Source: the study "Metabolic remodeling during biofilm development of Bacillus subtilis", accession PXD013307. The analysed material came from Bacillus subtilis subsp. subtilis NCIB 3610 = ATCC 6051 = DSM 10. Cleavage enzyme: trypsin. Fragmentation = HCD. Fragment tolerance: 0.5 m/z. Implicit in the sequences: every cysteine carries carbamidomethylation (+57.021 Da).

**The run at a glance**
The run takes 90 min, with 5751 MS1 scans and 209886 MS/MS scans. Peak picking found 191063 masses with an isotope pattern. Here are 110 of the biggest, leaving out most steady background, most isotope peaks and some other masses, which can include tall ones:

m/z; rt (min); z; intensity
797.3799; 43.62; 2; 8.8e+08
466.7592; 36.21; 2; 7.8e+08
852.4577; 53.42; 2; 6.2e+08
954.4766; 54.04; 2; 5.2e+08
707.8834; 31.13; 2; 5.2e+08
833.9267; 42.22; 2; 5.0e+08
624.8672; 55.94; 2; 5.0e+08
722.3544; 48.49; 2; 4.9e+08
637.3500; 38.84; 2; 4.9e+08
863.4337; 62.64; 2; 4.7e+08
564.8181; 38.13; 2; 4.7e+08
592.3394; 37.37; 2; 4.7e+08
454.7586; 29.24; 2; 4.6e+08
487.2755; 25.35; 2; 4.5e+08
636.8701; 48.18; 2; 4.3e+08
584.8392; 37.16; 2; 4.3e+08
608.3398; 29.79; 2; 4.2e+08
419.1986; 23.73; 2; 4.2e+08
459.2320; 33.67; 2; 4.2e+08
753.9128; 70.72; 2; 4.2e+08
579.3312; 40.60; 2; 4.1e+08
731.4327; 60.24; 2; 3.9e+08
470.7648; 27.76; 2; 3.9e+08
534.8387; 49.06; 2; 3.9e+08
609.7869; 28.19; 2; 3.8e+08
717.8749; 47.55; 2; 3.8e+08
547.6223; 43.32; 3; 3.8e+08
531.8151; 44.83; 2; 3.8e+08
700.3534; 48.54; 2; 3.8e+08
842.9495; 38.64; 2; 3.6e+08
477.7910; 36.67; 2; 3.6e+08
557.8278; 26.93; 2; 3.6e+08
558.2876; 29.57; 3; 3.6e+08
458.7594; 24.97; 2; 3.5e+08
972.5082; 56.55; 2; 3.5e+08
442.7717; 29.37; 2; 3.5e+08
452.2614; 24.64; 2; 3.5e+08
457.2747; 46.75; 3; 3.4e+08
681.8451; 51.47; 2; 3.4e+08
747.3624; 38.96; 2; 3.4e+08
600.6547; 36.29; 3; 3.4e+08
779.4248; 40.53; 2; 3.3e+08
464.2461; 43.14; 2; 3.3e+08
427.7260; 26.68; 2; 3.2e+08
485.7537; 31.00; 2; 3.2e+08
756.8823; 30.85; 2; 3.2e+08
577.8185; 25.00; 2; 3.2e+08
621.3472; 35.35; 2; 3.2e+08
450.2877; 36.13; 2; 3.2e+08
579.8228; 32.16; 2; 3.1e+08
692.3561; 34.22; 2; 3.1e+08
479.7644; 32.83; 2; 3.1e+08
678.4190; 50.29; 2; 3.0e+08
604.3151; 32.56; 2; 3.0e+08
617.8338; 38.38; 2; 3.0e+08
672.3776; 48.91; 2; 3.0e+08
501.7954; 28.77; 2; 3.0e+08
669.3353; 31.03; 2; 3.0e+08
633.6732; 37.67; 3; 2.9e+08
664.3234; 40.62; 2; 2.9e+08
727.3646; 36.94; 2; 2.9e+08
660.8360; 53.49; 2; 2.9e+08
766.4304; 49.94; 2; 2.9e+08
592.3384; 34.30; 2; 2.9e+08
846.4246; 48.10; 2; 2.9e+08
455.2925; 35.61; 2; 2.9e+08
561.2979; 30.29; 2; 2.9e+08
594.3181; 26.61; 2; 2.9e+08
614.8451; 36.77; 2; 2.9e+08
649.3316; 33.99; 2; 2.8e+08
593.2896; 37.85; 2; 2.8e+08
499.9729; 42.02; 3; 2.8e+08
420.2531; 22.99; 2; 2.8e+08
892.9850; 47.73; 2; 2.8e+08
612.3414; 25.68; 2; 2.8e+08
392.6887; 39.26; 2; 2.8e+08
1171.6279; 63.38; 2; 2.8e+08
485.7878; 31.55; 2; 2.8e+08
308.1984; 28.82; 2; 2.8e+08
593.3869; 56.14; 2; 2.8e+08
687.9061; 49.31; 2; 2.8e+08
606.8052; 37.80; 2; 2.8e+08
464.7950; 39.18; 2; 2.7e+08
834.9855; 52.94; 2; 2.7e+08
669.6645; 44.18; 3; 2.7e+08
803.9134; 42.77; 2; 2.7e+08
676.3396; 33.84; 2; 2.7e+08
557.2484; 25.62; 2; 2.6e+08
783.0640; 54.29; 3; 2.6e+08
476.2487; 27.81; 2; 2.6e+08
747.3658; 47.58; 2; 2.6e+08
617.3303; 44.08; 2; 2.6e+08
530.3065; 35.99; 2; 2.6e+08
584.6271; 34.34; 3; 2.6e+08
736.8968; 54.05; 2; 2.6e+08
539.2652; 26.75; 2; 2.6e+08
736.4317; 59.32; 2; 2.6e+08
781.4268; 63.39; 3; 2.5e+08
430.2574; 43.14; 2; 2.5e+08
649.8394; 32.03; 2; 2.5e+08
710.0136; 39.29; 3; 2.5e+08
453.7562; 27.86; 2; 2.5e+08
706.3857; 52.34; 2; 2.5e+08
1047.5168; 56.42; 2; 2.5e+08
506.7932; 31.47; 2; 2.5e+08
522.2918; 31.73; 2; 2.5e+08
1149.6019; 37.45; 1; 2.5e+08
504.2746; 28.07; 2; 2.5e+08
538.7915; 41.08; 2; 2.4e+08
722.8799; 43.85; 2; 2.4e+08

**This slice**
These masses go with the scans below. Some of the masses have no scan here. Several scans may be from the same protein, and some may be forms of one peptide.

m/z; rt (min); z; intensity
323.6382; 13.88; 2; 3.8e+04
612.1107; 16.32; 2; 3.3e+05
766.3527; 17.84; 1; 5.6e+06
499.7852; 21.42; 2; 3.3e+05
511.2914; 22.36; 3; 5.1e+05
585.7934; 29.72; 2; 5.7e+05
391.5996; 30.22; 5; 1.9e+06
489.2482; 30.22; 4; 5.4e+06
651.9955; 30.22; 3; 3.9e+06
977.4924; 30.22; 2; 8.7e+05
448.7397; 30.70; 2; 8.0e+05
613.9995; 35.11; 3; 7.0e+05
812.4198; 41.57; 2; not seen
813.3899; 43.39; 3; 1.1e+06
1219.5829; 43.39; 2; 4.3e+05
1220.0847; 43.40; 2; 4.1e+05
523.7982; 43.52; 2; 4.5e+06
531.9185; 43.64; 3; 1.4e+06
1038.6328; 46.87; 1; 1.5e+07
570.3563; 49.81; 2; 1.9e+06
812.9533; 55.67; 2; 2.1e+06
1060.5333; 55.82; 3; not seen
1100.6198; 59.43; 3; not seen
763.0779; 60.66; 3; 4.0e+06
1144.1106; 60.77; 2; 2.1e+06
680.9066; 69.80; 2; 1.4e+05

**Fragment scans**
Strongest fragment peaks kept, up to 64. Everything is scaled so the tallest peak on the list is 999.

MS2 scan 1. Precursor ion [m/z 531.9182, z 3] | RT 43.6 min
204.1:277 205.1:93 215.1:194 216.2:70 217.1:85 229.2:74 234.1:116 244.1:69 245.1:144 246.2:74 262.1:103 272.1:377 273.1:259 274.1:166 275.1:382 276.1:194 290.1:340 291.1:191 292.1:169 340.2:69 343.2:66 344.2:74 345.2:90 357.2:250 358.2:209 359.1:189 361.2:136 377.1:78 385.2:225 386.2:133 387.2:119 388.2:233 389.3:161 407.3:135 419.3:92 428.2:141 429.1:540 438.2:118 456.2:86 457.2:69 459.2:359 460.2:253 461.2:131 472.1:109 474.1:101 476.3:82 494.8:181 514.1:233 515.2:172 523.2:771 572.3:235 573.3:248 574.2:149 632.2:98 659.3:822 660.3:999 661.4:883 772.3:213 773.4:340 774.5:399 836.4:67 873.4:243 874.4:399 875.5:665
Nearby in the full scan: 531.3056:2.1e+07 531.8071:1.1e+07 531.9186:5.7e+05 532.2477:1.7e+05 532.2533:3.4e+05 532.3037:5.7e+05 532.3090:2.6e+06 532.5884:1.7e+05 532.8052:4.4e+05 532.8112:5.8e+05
Interpretation: NFDVLDEETGLADR (90%)
Source protein: Alkyl hydroperoxide reductase C (ahpC, P80239)
Interpreted peaks: 523.2 is b9-H2O^2 | 290.1 is y2 | 572.3 is b5-NH3 | 245.1 is b2-NH3 | 361.2 is y3 | 234.1 is a2 | 262.1 is b2 | 474.1 is y4 | 632.2 is y6 | 456.2 is y4-H2O | 476.3 is b4 | 377.1 is b3 | 344.2 is y3-NH3 | 244.1 is b2-H2O | 343.2 is y3-H2O

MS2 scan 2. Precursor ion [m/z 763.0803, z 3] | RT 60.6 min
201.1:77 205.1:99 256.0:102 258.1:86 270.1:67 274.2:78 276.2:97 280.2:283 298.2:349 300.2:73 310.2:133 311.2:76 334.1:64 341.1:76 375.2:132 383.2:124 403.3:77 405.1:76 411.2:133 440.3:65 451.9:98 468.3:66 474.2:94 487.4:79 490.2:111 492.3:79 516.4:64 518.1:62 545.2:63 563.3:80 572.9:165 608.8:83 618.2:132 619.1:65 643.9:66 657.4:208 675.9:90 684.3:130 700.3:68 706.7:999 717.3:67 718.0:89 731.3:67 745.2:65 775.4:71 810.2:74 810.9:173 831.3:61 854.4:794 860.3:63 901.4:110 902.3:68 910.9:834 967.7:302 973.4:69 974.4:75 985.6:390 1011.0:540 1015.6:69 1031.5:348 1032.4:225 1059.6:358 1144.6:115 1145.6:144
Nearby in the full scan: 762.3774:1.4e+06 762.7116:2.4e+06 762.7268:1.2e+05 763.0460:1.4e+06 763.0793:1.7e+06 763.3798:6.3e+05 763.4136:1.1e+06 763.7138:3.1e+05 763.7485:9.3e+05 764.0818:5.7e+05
Interpretation: VAPSILSADFAALGNEIKDVEK (99%)
Source protein: Ribulose-phosphate 3-epimerase (rpe, O34557)
Interpreted peaks: 706.7 is y20^3 | 910.9 is y17^2 | 854.4 is b9 | 1011.0 is y19^2 | 1031.5 is y9 | 1032.4 is y9 M+1 | 657.4 is b14^2 | 618.2 is y5 | 375.2 is y3 | 1144.6 is y10 | 490.2 is y4 | 901.4 is y17-H2O^2 | 276.2 is y2 | 258.1 is y2-H2O | 608.8 is y11^2 | 974.4 is y8 | 775.4 is y14^2 | 717.3 is y13^2 | 731.3 is y6 | 643.9 is y12^2 | 468.3 is b5 | 619.1 is y5 M+1 | 516.4 is y9^2 | 860.3 is y7

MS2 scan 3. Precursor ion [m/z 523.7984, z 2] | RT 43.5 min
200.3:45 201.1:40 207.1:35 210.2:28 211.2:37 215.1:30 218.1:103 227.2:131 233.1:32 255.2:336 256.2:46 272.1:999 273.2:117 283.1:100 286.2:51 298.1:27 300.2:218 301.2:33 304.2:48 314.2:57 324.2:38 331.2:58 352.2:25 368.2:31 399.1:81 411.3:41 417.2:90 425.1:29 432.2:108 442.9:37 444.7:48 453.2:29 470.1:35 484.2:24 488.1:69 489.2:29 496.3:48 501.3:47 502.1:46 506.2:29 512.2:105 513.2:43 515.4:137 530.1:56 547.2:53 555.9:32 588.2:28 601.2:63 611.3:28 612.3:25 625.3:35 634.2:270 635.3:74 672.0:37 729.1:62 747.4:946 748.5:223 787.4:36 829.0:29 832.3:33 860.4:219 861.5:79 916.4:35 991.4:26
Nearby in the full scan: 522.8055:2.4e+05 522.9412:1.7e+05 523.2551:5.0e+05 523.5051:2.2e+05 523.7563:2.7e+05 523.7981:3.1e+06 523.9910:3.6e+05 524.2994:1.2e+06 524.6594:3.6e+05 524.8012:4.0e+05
Interpretation: WIISDTLAK (99%)
Source protein: tRNA pseudouridine synthase B (truB, P32732)
Interpreted peaks: 272.1 is a2 | 747.4 is y7 | 634.2 is y6 | 748.5 is y7 M+1 | 860.4 is y8 | 300.2 is b2 | 432.2 is y4 | 218.1 is y2 | 283.1 is b2-NH3 | 861.5 is y8 M+1 | 635.3 is y6 M+1 | 331.2 is y3 | 314.2 is y3-NH3 | 547.2 is y5

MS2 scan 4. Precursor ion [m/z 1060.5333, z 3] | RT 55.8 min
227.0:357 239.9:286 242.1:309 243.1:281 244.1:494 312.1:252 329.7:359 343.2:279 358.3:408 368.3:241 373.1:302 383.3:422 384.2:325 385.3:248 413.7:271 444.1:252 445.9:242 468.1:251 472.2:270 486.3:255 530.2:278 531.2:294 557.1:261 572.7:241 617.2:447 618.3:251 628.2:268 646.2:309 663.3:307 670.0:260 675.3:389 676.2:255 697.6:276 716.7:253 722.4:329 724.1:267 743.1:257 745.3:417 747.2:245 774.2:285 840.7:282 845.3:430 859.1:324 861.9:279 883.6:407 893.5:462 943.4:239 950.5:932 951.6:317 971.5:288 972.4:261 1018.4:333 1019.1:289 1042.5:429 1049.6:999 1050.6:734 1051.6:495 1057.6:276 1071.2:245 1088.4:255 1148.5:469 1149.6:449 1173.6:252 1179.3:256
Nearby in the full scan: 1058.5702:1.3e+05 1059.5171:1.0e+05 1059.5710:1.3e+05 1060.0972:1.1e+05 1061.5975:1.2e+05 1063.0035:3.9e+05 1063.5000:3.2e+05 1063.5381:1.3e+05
Interpretation: not identified

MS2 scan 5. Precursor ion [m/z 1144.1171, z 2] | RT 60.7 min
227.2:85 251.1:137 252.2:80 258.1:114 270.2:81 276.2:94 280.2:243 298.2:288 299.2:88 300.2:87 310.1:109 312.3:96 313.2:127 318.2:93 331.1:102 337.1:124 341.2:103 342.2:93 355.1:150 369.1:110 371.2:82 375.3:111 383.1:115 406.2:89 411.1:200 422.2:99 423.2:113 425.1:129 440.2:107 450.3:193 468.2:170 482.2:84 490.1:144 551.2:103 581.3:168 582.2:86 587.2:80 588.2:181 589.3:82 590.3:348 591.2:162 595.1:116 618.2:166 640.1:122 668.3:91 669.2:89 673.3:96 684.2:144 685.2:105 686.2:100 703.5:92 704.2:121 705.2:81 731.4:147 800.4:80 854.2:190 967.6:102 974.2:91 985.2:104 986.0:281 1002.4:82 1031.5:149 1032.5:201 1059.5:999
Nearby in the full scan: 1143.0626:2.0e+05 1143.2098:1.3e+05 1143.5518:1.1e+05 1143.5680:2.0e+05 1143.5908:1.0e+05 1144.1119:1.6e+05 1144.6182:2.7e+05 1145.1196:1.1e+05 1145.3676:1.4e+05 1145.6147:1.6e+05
The same neutral mass as scan 2, at another charge and at about the same time. Shared peaks include scan 2's b5, y4, y5, y6 and y9.
Interpretation: VAPSILSADFAALGNEIKDVEK (99%)
Source protein: Ribulose-phosphate 3-epimerase (rpe, O34557)
Interpreted peaks: 1059.5 is y20^2 | 468.2 is b5 | 581.3 is b6 | 618.2 is y5 | 355.1 is b4 | 1031.5 is y9 | 731.4 is y6 | 490.1 is y4 | 337.1 is b4-H2O | 258.1 is y2-H2O | 440.2 is a5 | 668.3 is b7 | 582.2 is b6 M+1

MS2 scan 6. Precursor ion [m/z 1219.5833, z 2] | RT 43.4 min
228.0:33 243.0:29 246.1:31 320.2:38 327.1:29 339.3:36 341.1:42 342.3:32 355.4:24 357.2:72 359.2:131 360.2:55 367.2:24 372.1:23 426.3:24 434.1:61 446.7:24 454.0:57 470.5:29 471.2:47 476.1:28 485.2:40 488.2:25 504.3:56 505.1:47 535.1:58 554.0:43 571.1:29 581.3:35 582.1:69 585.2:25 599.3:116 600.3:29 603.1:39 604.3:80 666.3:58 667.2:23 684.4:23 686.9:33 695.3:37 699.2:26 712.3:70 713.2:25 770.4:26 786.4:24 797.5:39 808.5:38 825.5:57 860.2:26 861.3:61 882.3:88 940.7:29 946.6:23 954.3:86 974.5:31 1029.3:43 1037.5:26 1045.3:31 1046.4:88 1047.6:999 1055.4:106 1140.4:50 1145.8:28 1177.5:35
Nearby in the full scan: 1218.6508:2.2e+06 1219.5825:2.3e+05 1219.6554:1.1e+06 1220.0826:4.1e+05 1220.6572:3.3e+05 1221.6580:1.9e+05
Interpretation: KVENGALLETPEQFSEMTSGDR (99%)
Source protein: tRNA pseudouridine synthase B (truB, P32732)
Interpreted peaks: 599.3 is b6 | 1055.4 is b10 | 1046.4 is b19^2 | 882.3 is y8 | 954.3 is b9 | 357.2 is b3 | 712.3 is b7 | 582.1 is b6-NH3 | 434.1 is y4 | 666.3 is y6 | 535.1 is y5 | 454.0 is b4-NH3 | 825.5 is b8 | 1140.4 is y10-NH3 | 471.2 is b4 | 1029.3 is y9 | 797.5 is a8 | 808.5 is b8-NH3 | 695.3 is b7-NH3 | 581.3 is b6-H2O | 228.0 is b2 | 600.3 is b6 M+1 | 1037.5 is b10-H2O | 713.2 is b7 M+1 | 667.2 is y6 M+1

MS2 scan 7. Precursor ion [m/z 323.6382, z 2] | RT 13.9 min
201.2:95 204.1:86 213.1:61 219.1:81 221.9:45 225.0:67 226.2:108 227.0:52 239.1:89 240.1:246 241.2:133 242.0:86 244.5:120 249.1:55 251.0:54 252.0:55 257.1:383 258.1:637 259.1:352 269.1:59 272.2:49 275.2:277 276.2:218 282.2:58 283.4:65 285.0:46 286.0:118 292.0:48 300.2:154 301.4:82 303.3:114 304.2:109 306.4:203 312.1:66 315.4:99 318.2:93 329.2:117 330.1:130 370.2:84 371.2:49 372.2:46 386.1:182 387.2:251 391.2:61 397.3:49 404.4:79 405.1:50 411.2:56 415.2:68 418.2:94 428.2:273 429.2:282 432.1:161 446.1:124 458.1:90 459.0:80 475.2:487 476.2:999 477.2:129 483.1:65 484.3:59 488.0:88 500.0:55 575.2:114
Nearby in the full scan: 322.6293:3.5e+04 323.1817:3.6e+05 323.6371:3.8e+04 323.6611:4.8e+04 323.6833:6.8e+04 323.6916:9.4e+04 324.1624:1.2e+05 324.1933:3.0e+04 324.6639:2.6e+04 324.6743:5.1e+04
Interpretation: none found

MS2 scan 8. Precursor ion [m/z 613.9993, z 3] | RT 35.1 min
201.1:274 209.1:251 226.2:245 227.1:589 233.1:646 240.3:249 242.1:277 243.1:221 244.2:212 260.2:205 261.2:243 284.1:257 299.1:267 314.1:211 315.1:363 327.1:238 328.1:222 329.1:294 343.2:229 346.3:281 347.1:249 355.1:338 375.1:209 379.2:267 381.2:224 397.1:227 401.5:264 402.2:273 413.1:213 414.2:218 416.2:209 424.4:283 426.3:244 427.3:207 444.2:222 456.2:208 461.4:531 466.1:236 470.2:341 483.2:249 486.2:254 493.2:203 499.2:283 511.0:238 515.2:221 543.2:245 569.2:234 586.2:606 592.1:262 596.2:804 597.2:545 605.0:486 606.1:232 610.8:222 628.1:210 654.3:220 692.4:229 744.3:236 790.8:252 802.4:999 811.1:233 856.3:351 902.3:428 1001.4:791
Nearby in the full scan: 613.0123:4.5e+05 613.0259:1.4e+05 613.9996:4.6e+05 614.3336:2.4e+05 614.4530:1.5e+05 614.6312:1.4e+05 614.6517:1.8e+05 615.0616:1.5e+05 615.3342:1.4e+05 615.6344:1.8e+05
Interpretation: KLAEIHCSVPLACTLK (99%)
Source protein: 5'-3' exonuclease (ypcP, P54161)
Interpreted peaks: 802.4 is y7 | 856.3 is y15^2 | 470.2 is b8^2 | 242.1 is b2 | 592.1 is y5 | 790.8 is b14^2 or y14-H2O^2 | 261.2 is y4^2 | 692.4 is b6 | 260.2 is y2

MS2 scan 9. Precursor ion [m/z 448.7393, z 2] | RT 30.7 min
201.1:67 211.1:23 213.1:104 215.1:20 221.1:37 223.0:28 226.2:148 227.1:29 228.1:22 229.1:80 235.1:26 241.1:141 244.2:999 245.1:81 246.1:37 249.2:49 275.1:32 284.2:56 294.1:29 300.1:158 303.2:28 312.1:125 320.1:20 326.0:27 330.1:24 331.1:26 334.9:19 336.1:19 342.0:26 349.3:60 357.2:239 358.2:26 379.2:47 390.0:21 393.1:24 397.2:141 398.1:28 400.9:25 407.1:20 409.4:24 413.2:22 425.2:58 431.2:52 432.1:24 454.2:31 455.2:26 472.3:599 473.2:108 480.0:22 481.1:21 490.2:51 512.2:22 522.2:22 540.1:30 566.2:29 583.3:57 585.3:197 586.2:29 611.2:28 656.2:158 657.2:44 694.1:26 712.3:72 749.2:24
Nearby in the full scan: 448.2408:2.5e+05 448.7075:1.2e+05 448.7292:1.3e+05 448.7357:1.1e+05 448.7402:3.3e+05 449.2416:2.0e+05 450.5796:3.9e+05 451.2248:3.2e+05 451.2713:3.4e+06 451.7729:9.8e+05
Interpretation: unknown

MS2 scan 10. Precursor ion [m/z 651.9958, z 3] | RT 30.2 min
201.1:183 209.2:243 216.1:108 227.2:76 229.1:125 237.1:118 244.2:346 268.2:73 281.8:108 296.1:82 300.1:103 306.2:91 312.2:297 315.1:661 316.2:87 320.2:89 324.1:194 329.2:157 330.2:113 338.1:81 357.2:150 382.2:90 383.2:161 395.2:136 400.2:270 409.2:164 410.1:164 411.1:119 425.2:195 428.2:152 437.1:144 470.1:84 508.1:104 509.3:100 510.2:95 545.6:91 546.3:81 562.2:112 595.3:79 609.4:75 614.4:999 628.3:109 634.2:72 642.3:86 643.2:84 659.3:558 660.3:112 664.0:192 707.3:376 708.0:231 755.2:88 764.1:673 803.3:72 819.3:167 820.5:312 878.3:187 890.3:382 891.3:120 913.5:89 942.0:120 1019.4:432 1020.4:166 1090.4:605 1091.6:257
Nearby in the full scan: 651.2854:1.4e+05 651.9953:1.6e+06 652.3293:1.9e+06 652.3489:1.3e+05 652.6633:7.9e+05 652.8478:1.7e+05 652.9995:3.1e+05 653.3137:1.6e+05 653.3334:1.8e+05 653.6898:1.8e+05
Interpretation: AGADILSVHAEACPHLHR (99%)
Source protein: Ribulose-phosphate 3-epimerase (rpe, O34557)
Interpreted peaks: 614.4 is y10^2 | 764.1 is y13^2 | 315.1 is b4 | 1090.4 is y9 | 659.3 is y5 | 1019.4 is y8 | 890.3 is y7 | 707.3 is y12^2 | 820.5 is y14^2 | 312.2 is y2 | 400.2 is a5 | 425.2 is y3 | 664.0 is y11^2 | 819.3 is y6 | 1020.4 is y8 M+1 | 428.2 is b5 | 942.0 is y17^2 | 891.3 is y7 M+1 | 660.3 is y5 M+1 | 562.2 is y4 | 628.3 is b7 or y17^3 | 281.8 is y4^2 | 545.6 is y9^2 | 913.5 is y16^2 | 642.3 is y5-NH3 | 609.4 is y16^3

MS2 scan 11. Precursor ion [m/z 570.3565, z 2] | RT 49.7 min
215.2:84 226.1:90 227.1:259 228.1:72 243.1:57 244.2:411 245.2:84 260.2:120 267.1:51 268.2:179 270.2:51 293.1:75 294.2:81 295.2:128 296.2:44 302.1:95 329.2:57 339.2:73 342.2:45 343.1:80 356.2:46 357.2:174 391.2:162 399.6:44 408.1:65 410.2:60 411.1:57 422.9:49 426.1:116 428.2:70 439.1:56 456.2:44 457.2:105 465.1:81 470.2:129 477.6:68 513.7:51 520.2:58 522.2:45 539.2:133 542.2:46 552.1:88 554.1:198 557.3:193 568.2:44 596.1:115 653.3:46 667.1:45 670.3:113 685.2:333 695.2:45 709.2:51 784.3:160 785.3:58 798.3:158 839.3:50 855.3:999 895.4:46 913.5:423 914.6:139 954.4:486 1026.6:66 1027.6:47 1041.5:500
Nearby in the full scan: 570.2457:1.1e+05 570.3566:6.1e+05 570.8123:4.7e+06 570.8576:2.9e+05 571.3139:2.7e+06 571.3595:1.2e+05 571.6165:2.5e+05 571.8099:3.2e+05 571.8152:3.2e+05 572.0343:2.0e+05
Interpretation: LLENLSLLPK (99%)
Source protein: 5'-3' exonuclease (ypcP, P54161)
Interpreted peaks: 913.5 is y8 | 244.2 is y2 | 227.1 is b2 | 557.3 is y5 | 357.2 is y3 | 784.3 is y7 | 914.6 is y8 M+1 | 470.2 is b4 or y4 | 670.3 is b6 | 457.2 is y8^2 | 226.1 is y2-H2O | 1026.6 is y9 | 785.3 is y7 M+1 | 1027.6 is y9 M+1 | 895.4 is y8-H2O | 653.3 is b6-NH3 | 356.2 is b3

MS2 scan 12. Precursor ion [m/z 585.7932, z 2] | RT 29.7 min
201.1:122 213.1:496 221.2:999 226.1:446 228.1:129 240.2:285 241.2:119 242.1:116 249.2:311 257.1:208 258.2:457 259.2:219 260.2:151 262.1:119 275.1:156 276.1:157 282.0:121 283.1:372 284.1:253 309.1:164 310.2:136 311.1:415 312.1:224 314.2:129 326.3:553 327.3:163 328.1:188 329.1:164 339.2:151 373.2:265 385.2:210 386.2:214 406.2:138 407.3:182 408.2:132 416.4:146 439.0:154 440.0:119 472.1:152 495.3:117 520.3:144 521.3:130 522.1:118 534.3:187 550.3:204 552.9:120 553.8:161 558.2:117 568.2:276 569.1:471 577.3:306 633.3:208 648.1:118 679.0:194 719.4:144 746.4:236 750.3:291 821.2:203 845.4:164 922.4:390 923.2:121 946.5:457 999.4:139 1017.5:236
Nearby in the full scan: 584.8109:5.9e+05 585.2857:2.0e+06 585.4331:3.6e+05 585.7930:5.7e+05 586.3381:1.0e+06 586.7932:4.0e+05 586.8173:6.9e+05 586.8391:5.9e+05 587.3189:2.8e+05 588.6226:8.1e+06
Interpretation: TFTAAEFQQK (99%)
Source protein: Stage II sporulation protein D (spoIID, P07372)
Interpreted peaks: 221.2 is a2 | 922.4 is y8 | 249.2 is b2 | 750.3 is y6 or b7-H2O | 386.2 is y3-NH3 | 385.2 is y3-H2O | 257.1 is y2-H2O | 550.3 is y4 | 821.2 is y7 | 275.1 is y2 | 923.2 is y8 M+1

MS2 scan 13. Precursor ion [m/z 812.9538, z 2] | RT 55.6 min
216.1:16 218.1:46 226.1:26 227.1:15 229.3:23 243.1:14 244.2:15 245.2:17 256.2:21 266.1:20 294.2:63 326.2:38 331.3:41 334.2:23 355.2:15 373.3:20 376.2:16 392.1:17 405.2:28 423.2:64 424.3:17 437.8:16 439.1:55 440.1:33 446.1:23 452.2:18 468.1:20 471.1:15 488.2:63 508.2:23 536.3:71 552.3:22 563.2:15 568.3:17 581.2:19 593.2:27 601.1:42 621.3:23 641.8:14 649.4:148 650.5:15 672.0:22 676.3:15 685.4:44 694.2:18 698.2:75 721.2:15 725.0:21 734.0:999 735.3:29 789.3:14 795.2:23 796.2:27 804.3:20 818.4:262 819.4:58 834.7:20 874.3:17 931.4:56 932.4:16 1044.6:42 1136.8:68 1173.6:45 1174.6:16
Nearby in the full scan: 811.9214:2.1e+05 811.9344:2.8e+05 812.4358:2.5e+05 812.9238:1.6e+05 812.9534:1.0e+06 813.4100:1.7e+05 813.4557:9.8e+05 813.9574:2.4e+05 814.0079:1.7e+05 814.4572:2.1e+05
Interpretation: SAPPVELIPQFDLAK (99%)
Source protein: 5'-3' exonuclease (ypcP, P54161)
Interpreted peaks: 734.0 is y13^2 | 818.4 is y7 | 819.4 is y7 M+1 | 931.4 is y8 | 218.1 is y2 | 1173.6 is y10 | 685.4 is y12^2 | 1044.6 is y9 | 331.3 is y3 | 593.2 is y5 | 446.1 is y4 | 256.2 is b3 | 932.4 is y8 M+1 | 1174.6 is y10 M+1

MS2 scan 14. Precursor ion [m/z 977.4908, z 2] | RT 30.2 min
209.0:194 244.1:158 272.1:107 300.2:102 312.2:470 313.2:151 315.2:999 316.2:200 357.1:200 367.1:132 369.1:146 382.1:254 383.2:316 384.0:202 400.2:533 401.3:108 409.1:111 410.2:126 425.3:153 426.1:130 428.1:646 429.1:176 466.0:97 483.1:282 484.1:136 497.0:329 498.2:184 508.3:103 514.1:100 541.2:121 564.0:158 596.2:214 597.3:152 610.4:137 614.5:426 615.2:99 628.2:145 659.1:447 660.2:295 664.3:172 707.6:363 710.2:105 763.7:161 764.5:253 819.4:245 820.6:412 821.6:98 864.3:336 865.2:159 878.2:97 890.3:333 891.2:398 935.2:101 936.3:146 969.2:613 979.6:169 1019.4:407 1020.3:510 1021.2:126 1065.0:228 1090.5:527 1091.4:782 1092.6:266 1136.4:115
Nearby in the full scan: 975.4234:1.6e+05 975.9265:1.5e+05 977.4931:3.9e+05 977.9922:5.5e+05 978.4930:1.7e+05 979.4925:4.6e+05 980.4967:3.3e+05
Same neutral mass as scan 10, in a different charge state and at about the same time. Shared peaks include that scan's y5, y6, y7, y8, y9, y10^2, y12^2 and y14^2.
Interpretation: AGADILSVHAEACPHLHR (99%)
Source protein: Ribulose-phosphate 3-epimerase (rpe, O34557)
Interpreted peaks: 315.2 is b4 | 428.1 is b5 | 1090.5 is y9 | 312.2 is y2 | 659.1 is y5 | 614.5 is y10^2 | 820.6 is y14^2 | 1019.4 is y8 | 707.6 is y12^2 | 864.3 is b9 | 890.3 is y7 | 819.4 is y6 | 429.1 is b5 M+1 | 865.2 is b9 M+1 | 425.3 is y3 | 628.2 is b7 | 410.2 is b5-H2O | 541.2 is b6

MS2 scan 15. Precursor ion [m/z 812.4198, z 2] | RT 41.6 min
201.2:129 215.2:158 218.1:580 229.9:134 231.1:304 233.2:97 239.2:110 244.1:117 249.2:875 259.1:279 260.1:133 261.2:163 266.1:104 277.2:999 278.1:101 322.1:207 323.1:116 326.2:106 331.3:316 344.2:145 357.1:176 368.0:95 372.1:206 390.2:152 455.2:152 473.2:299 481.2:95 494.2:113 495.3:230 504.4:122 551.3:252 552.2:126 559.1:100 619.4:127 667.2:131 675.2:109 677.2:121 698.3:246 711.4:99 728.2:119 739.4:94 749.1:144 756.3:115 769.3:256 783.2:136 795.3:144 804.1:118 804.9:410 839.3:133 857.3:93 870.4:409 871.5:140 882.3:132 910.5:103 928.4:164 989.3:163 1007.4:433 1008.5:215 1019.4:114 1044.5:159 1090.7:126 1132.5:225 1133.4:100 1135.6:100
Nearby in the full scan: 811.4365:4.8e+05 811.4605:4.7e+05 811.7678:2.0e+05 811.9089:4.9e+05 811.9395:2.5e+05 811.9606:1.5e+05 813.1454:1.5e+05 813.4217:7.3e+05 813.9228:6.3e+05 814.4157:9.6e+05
Interpretation: unknown

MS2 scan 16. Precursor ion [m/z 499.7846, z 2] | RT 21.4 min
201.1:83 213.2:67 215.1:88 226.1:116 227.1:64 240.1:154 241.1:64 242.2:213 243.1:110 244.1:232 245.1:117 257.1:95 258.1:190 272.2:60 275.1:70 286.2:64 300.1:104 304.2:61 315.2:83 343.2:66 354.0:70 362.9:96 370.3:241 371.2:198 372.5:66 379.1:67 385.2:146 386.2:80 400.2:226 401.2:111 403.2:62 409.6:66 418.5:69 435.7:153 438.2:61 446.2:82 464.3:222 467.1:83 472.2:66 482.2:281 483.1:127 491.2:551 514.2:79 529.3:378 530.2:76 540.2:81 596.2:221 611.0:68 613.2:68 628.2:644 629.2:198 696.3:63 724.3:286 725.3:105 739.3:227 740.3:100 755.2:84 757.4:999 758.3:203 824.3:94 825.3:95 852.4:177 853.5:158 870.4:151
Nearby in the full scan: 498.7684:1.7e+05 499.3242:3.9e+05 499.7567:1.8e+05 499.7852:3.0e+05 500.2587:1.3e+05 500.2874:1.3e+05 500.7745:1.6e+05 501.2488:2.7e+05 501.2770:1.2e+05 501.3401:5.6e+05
Interpretation: AGIEVERPK (99%)
Source protein: tRNA pseudouridine synthase B (truB, P32732)
Interpreted peaks: 757.4 is y6 | 628.2 is y5 | 491.2 is prec-H2O^2 | 529.3 is y4 | 244.1 is y2 | 739.3 is y6-H2O | 400.2 is y3 | 464.3 is y8^2 | 242.2 is b3 | 758.3 is y6 M+1 | 629.2 is y5 M+1 | 852.4 is b8 | 435.7 is y7^2 | 870.4 is y7 | 226.1 is y2-H2O | 530.2 is y4 M+1 | 379.1 is y6^2 | 343.2 is a4

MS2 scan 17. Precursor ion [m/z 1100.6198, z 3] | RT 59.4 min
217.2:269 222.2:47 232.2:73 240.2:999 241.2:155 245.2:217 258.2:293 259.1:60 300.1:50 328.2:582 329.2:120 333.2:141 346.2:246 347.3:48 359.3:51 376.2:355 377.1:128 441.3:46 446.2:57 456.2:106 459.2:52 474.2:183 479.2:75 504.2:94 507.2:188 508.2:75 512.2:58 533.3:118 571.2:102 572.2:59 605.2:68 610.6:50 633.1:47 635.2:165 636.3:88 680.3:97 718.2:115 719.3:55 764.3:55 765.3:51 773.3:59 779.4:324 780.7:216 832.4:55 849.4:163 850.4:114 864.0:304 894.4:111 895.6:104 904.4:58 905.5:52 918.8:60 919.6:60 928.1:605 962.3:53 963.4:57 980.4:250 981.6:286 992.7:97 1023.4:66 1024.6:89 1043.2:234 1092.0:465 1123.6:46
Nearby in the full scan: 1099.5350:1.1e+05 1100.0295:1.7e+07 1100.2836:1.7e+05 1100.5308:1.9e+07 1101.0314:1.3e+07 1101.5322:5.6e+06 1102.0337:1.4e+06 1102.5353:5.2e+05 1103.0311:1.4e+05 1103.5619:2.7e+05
Interpretation: unknown

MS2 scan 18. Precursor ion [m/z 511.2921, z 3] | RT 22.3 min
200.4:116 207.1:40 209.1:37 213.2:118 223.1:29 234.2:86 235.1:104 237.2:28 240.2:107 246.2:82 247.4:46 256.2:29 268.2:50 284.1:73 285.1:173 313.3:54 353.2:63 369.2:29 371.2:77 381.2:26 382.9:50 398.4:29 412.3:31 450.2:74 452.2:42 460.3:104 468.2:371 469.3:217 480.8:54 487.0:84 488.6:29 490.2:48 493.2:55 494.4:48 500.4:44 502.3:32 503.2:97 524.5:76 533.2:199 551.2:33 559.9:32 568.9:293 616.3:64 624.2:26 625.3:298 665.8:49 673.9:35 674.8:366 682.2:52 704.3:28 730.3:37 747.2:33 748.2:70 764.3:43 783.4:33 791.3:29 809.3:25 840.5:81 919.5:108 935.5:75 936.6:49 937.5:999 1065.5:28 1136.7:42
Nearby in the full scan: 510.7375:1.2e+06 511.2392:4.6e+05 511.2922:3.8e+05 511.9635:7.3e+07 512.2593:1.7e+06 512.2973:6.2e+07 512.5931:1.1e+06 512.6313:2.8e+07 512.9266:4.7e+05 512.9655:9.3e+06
Interpretation: unknown

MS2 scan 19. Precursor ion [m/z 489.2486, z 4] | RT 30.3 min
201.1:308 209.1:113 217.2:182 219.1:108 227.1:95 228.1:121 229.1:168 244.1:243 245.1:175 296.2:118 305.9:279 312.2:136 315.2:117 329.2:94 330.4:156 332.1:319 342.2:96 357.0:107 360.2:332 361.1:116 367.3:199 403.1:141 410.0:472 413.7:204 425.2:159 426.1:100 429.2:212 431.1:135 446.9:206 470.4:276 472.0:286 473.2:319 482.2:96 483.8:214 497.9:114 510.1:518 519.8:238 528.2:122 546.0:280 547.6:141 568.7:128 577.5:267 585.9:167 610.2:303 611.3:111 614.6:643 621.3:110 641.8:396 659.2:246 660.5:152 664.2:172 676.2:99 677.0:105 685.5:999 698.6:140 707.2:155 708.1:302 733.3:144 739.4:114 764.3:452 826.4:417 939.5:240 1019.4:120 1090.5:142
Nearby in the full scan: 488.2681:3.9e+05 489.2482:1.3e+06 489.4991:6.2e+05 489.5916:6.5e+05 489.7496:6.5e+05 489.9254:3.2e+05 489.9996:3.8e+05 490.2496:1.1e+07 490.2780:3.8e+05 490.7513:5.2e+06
The same neutral mass as scan 10, in a different charge state and at about the same time. Recurring here: scan 10's y5, y8, y9, y9^2, y10^2, y11^2, y12^2 and y13^2.
Interpretation: AGADILSVHAEACPHLHR (99%)
Source protein: Ribulose-phosphate 3-epimerase (rpe, O34557)
Interpreted peaks: 614.6 is y10^2 | 510.1 is y13^3 or y8^2 | 764.3 is y13^2 | 546.0 is y9^2 | 659.2 is y5 | 664.2 is y11^2 | 585.9 is y15^3 | 425.2 is y3 | 707.2 is y12^2 | 1090.5 is y9 | 312.2 is y2 | 1019.4 is y8 | 315.2 is b4

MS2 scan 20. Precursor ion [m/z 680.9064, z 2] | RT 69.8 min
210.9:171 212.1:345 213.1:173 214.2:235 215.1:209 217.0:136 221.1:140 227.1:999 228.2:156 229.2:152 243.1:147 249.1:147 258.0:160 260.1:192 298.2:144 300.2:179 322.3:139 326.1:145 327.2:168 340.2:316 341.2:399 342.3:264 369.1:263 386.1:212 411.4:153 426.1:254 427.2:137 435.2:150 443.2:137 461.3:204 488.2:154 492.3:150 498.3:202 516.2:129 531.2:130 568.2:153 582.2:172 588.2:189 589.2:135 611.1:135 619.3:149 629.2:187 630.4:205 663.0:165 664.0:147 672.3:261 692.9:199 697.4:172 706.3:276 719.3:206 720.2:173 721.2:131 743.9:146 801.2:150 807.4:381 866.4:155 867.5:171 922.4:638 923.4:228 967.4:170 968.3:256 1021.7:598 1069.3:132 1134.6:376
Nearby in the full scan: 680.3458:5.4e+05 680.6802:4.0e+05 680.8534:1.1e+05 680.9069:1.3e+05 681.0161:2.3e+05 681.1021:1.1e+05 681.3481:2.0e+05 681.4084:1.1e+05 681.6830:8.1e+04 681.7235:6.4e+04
Interpretation: LLLVDGMALLFR (99%)
Source protein: 5'-3' exonuclease (ypcP, P54161)
Interpreted peaks: 227.1 is b2 | 922.4 is y8 | 1021.7 is y9 | 807.4 is y7 | 1134.6 is y10 | 340.2 is b3 | 923.4 is y8 M+1 | 435.2 is y3 | 619.3 is y5

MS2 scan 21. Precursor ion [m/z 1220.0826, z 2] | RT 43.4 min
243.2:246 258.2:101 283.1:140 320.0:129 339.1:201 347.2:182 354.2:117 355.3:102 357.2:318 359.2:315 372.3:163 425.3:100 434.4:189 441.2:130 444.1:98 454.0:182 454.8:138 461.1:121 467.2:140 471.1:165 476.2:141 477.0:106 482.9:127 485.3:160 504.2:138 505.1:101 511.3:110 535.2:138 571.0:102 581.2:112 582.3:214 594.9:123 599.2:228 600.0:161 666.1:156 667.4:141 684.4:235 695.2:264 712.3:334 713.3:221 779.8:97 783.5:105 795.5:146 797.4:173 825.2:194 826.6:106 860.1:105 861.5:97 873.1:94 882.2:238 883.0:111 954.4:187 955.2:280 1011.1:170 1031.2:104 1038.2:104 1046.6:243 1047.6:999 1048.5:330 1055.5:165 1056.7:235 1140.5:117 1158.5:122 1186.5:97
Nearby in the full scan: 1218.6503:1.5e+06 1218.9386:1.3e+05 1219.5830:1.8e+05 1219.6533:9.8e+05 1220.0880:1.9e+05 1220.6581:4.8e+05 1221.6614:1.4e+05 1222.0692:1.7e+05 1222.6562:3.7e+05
Interpretation: KVENGALLETPEQFSEMTSGDR via the M+1 peak (98%)
Source protein: tRNA pseudouridine synthase B (truB, P32732)
Interpreted peaks: 712.3 is b7 | 357.2 is b3 | 695.2 is b7-NH3 | 882.2 is y8 | 684.4 is a7 | 599.2 is b6 | 582.3 is b6-NH3 | 339.1 is b3-H2O | 825.2 is b8 | 954.4 is b9 | 454.0 is b4-NH3 | 347.2 is y3 | 797.4 is a8 | 471.1 is b4 | 1055.5 is b10 | 666.1 is y6 | 535.2 is y5 | 581.2 is b6-H2O | 883.0 is y8 M+1

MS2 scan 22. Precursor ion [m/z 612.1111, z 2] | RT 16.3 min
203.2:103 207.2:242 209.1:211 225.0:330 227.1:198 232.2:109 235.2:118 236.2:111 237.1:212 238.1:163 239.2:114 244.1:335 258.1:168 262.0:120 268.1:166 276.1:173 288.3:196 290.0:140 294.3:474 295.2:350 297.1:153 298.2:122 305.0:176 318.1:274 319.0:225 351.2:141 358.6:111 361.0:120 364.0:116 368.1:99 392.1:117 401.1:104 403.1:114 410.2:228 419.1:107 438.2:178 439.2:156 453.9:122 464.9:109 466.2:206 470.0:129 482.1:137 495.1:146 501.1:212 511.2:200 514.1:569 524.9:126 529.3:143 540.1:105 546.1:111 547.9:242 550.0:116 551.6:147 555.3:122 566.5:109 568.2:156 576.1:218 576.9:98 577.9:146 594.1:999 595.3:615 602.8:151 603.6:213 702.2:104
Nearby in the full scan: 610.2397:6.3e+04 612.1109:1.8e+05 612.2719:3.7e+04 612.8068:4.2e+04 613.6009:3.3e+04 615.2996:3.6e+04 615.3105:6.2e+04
Interpretation: none found

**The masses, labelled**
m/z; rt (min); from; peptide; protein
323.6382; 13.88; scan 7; unknown; -
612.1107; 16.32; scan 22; unknown; -
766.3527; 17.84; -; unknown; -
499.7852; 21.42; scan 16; AGIEVERPK; truB
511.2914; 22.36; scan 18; unknown; -
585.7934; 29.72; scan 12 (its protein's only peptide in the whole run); TFTAAEFQQK; spoIID (rests on one peptide)
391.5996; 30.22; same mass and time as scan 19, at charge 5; AGADILSVHAEACPHLHR; rpe
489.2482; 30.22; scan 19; AGADILSVHAEACPHLHR; rpe
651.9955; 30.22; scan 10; AGADILSVHAEACPHLHR; rpe
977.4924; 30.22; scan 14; AGADILSVHAEACPHLHR; rpe
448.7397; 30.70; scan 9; unknown; -
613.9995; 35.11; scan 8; KLAEIHCSVPLACTLK; ypcP
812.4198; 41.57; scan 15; unknown; -
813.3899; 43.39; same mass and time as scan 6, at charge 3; KVENGALLETPEQFSEMTSGDR; truB
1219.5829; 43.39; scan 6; KVENGALLETPEQFSEMTSGDR; truB
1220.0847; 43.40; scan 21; KVENGALLETPEQFSEMTSGDR via the M+1 peak; truB
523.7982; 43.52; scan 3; WIISDTLAK; truB
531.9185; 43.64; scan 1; NFDVLDEETGLADR; ahpC
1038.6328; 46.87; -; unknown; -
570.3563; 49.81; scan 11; LLENLSLLPK; ypcP
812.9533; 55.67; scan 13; SAPPVELIPQFDLAK; ypcP
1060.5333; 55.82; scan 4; unknown; -
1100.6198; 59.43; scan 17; unknown; -
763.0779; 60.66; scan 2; VAPSILSADFAALGNEIKDVEK; rpe
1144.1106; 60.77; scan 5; VAPSILSADFAALGNEIKDVEK; rpe
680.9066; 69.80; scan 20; LLLVDGMALLFR; ypcP

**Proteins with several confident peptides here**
- Scans 2, 5, 10, 14 and 19: 2 peptides of Ribulose-phosphate 3-epimerase (rpe, O34557). These scans cover residues 4-25 and 81-98 of its 217 residues.
- Scans 3, 6, 16 and 21: 3 peptides of tRNA pseudouridine synthase B (truB, P32732). These scans cover residues 135-143 and 243-273 of its 309 residues.
- Scans 8, 11, 13 and 20: 4 peptides of 5'-3' exonuclease (ypcP, P54161). These scans cover residues 6-17, 83-97, 218-227 and 245-260 of its 296 residues.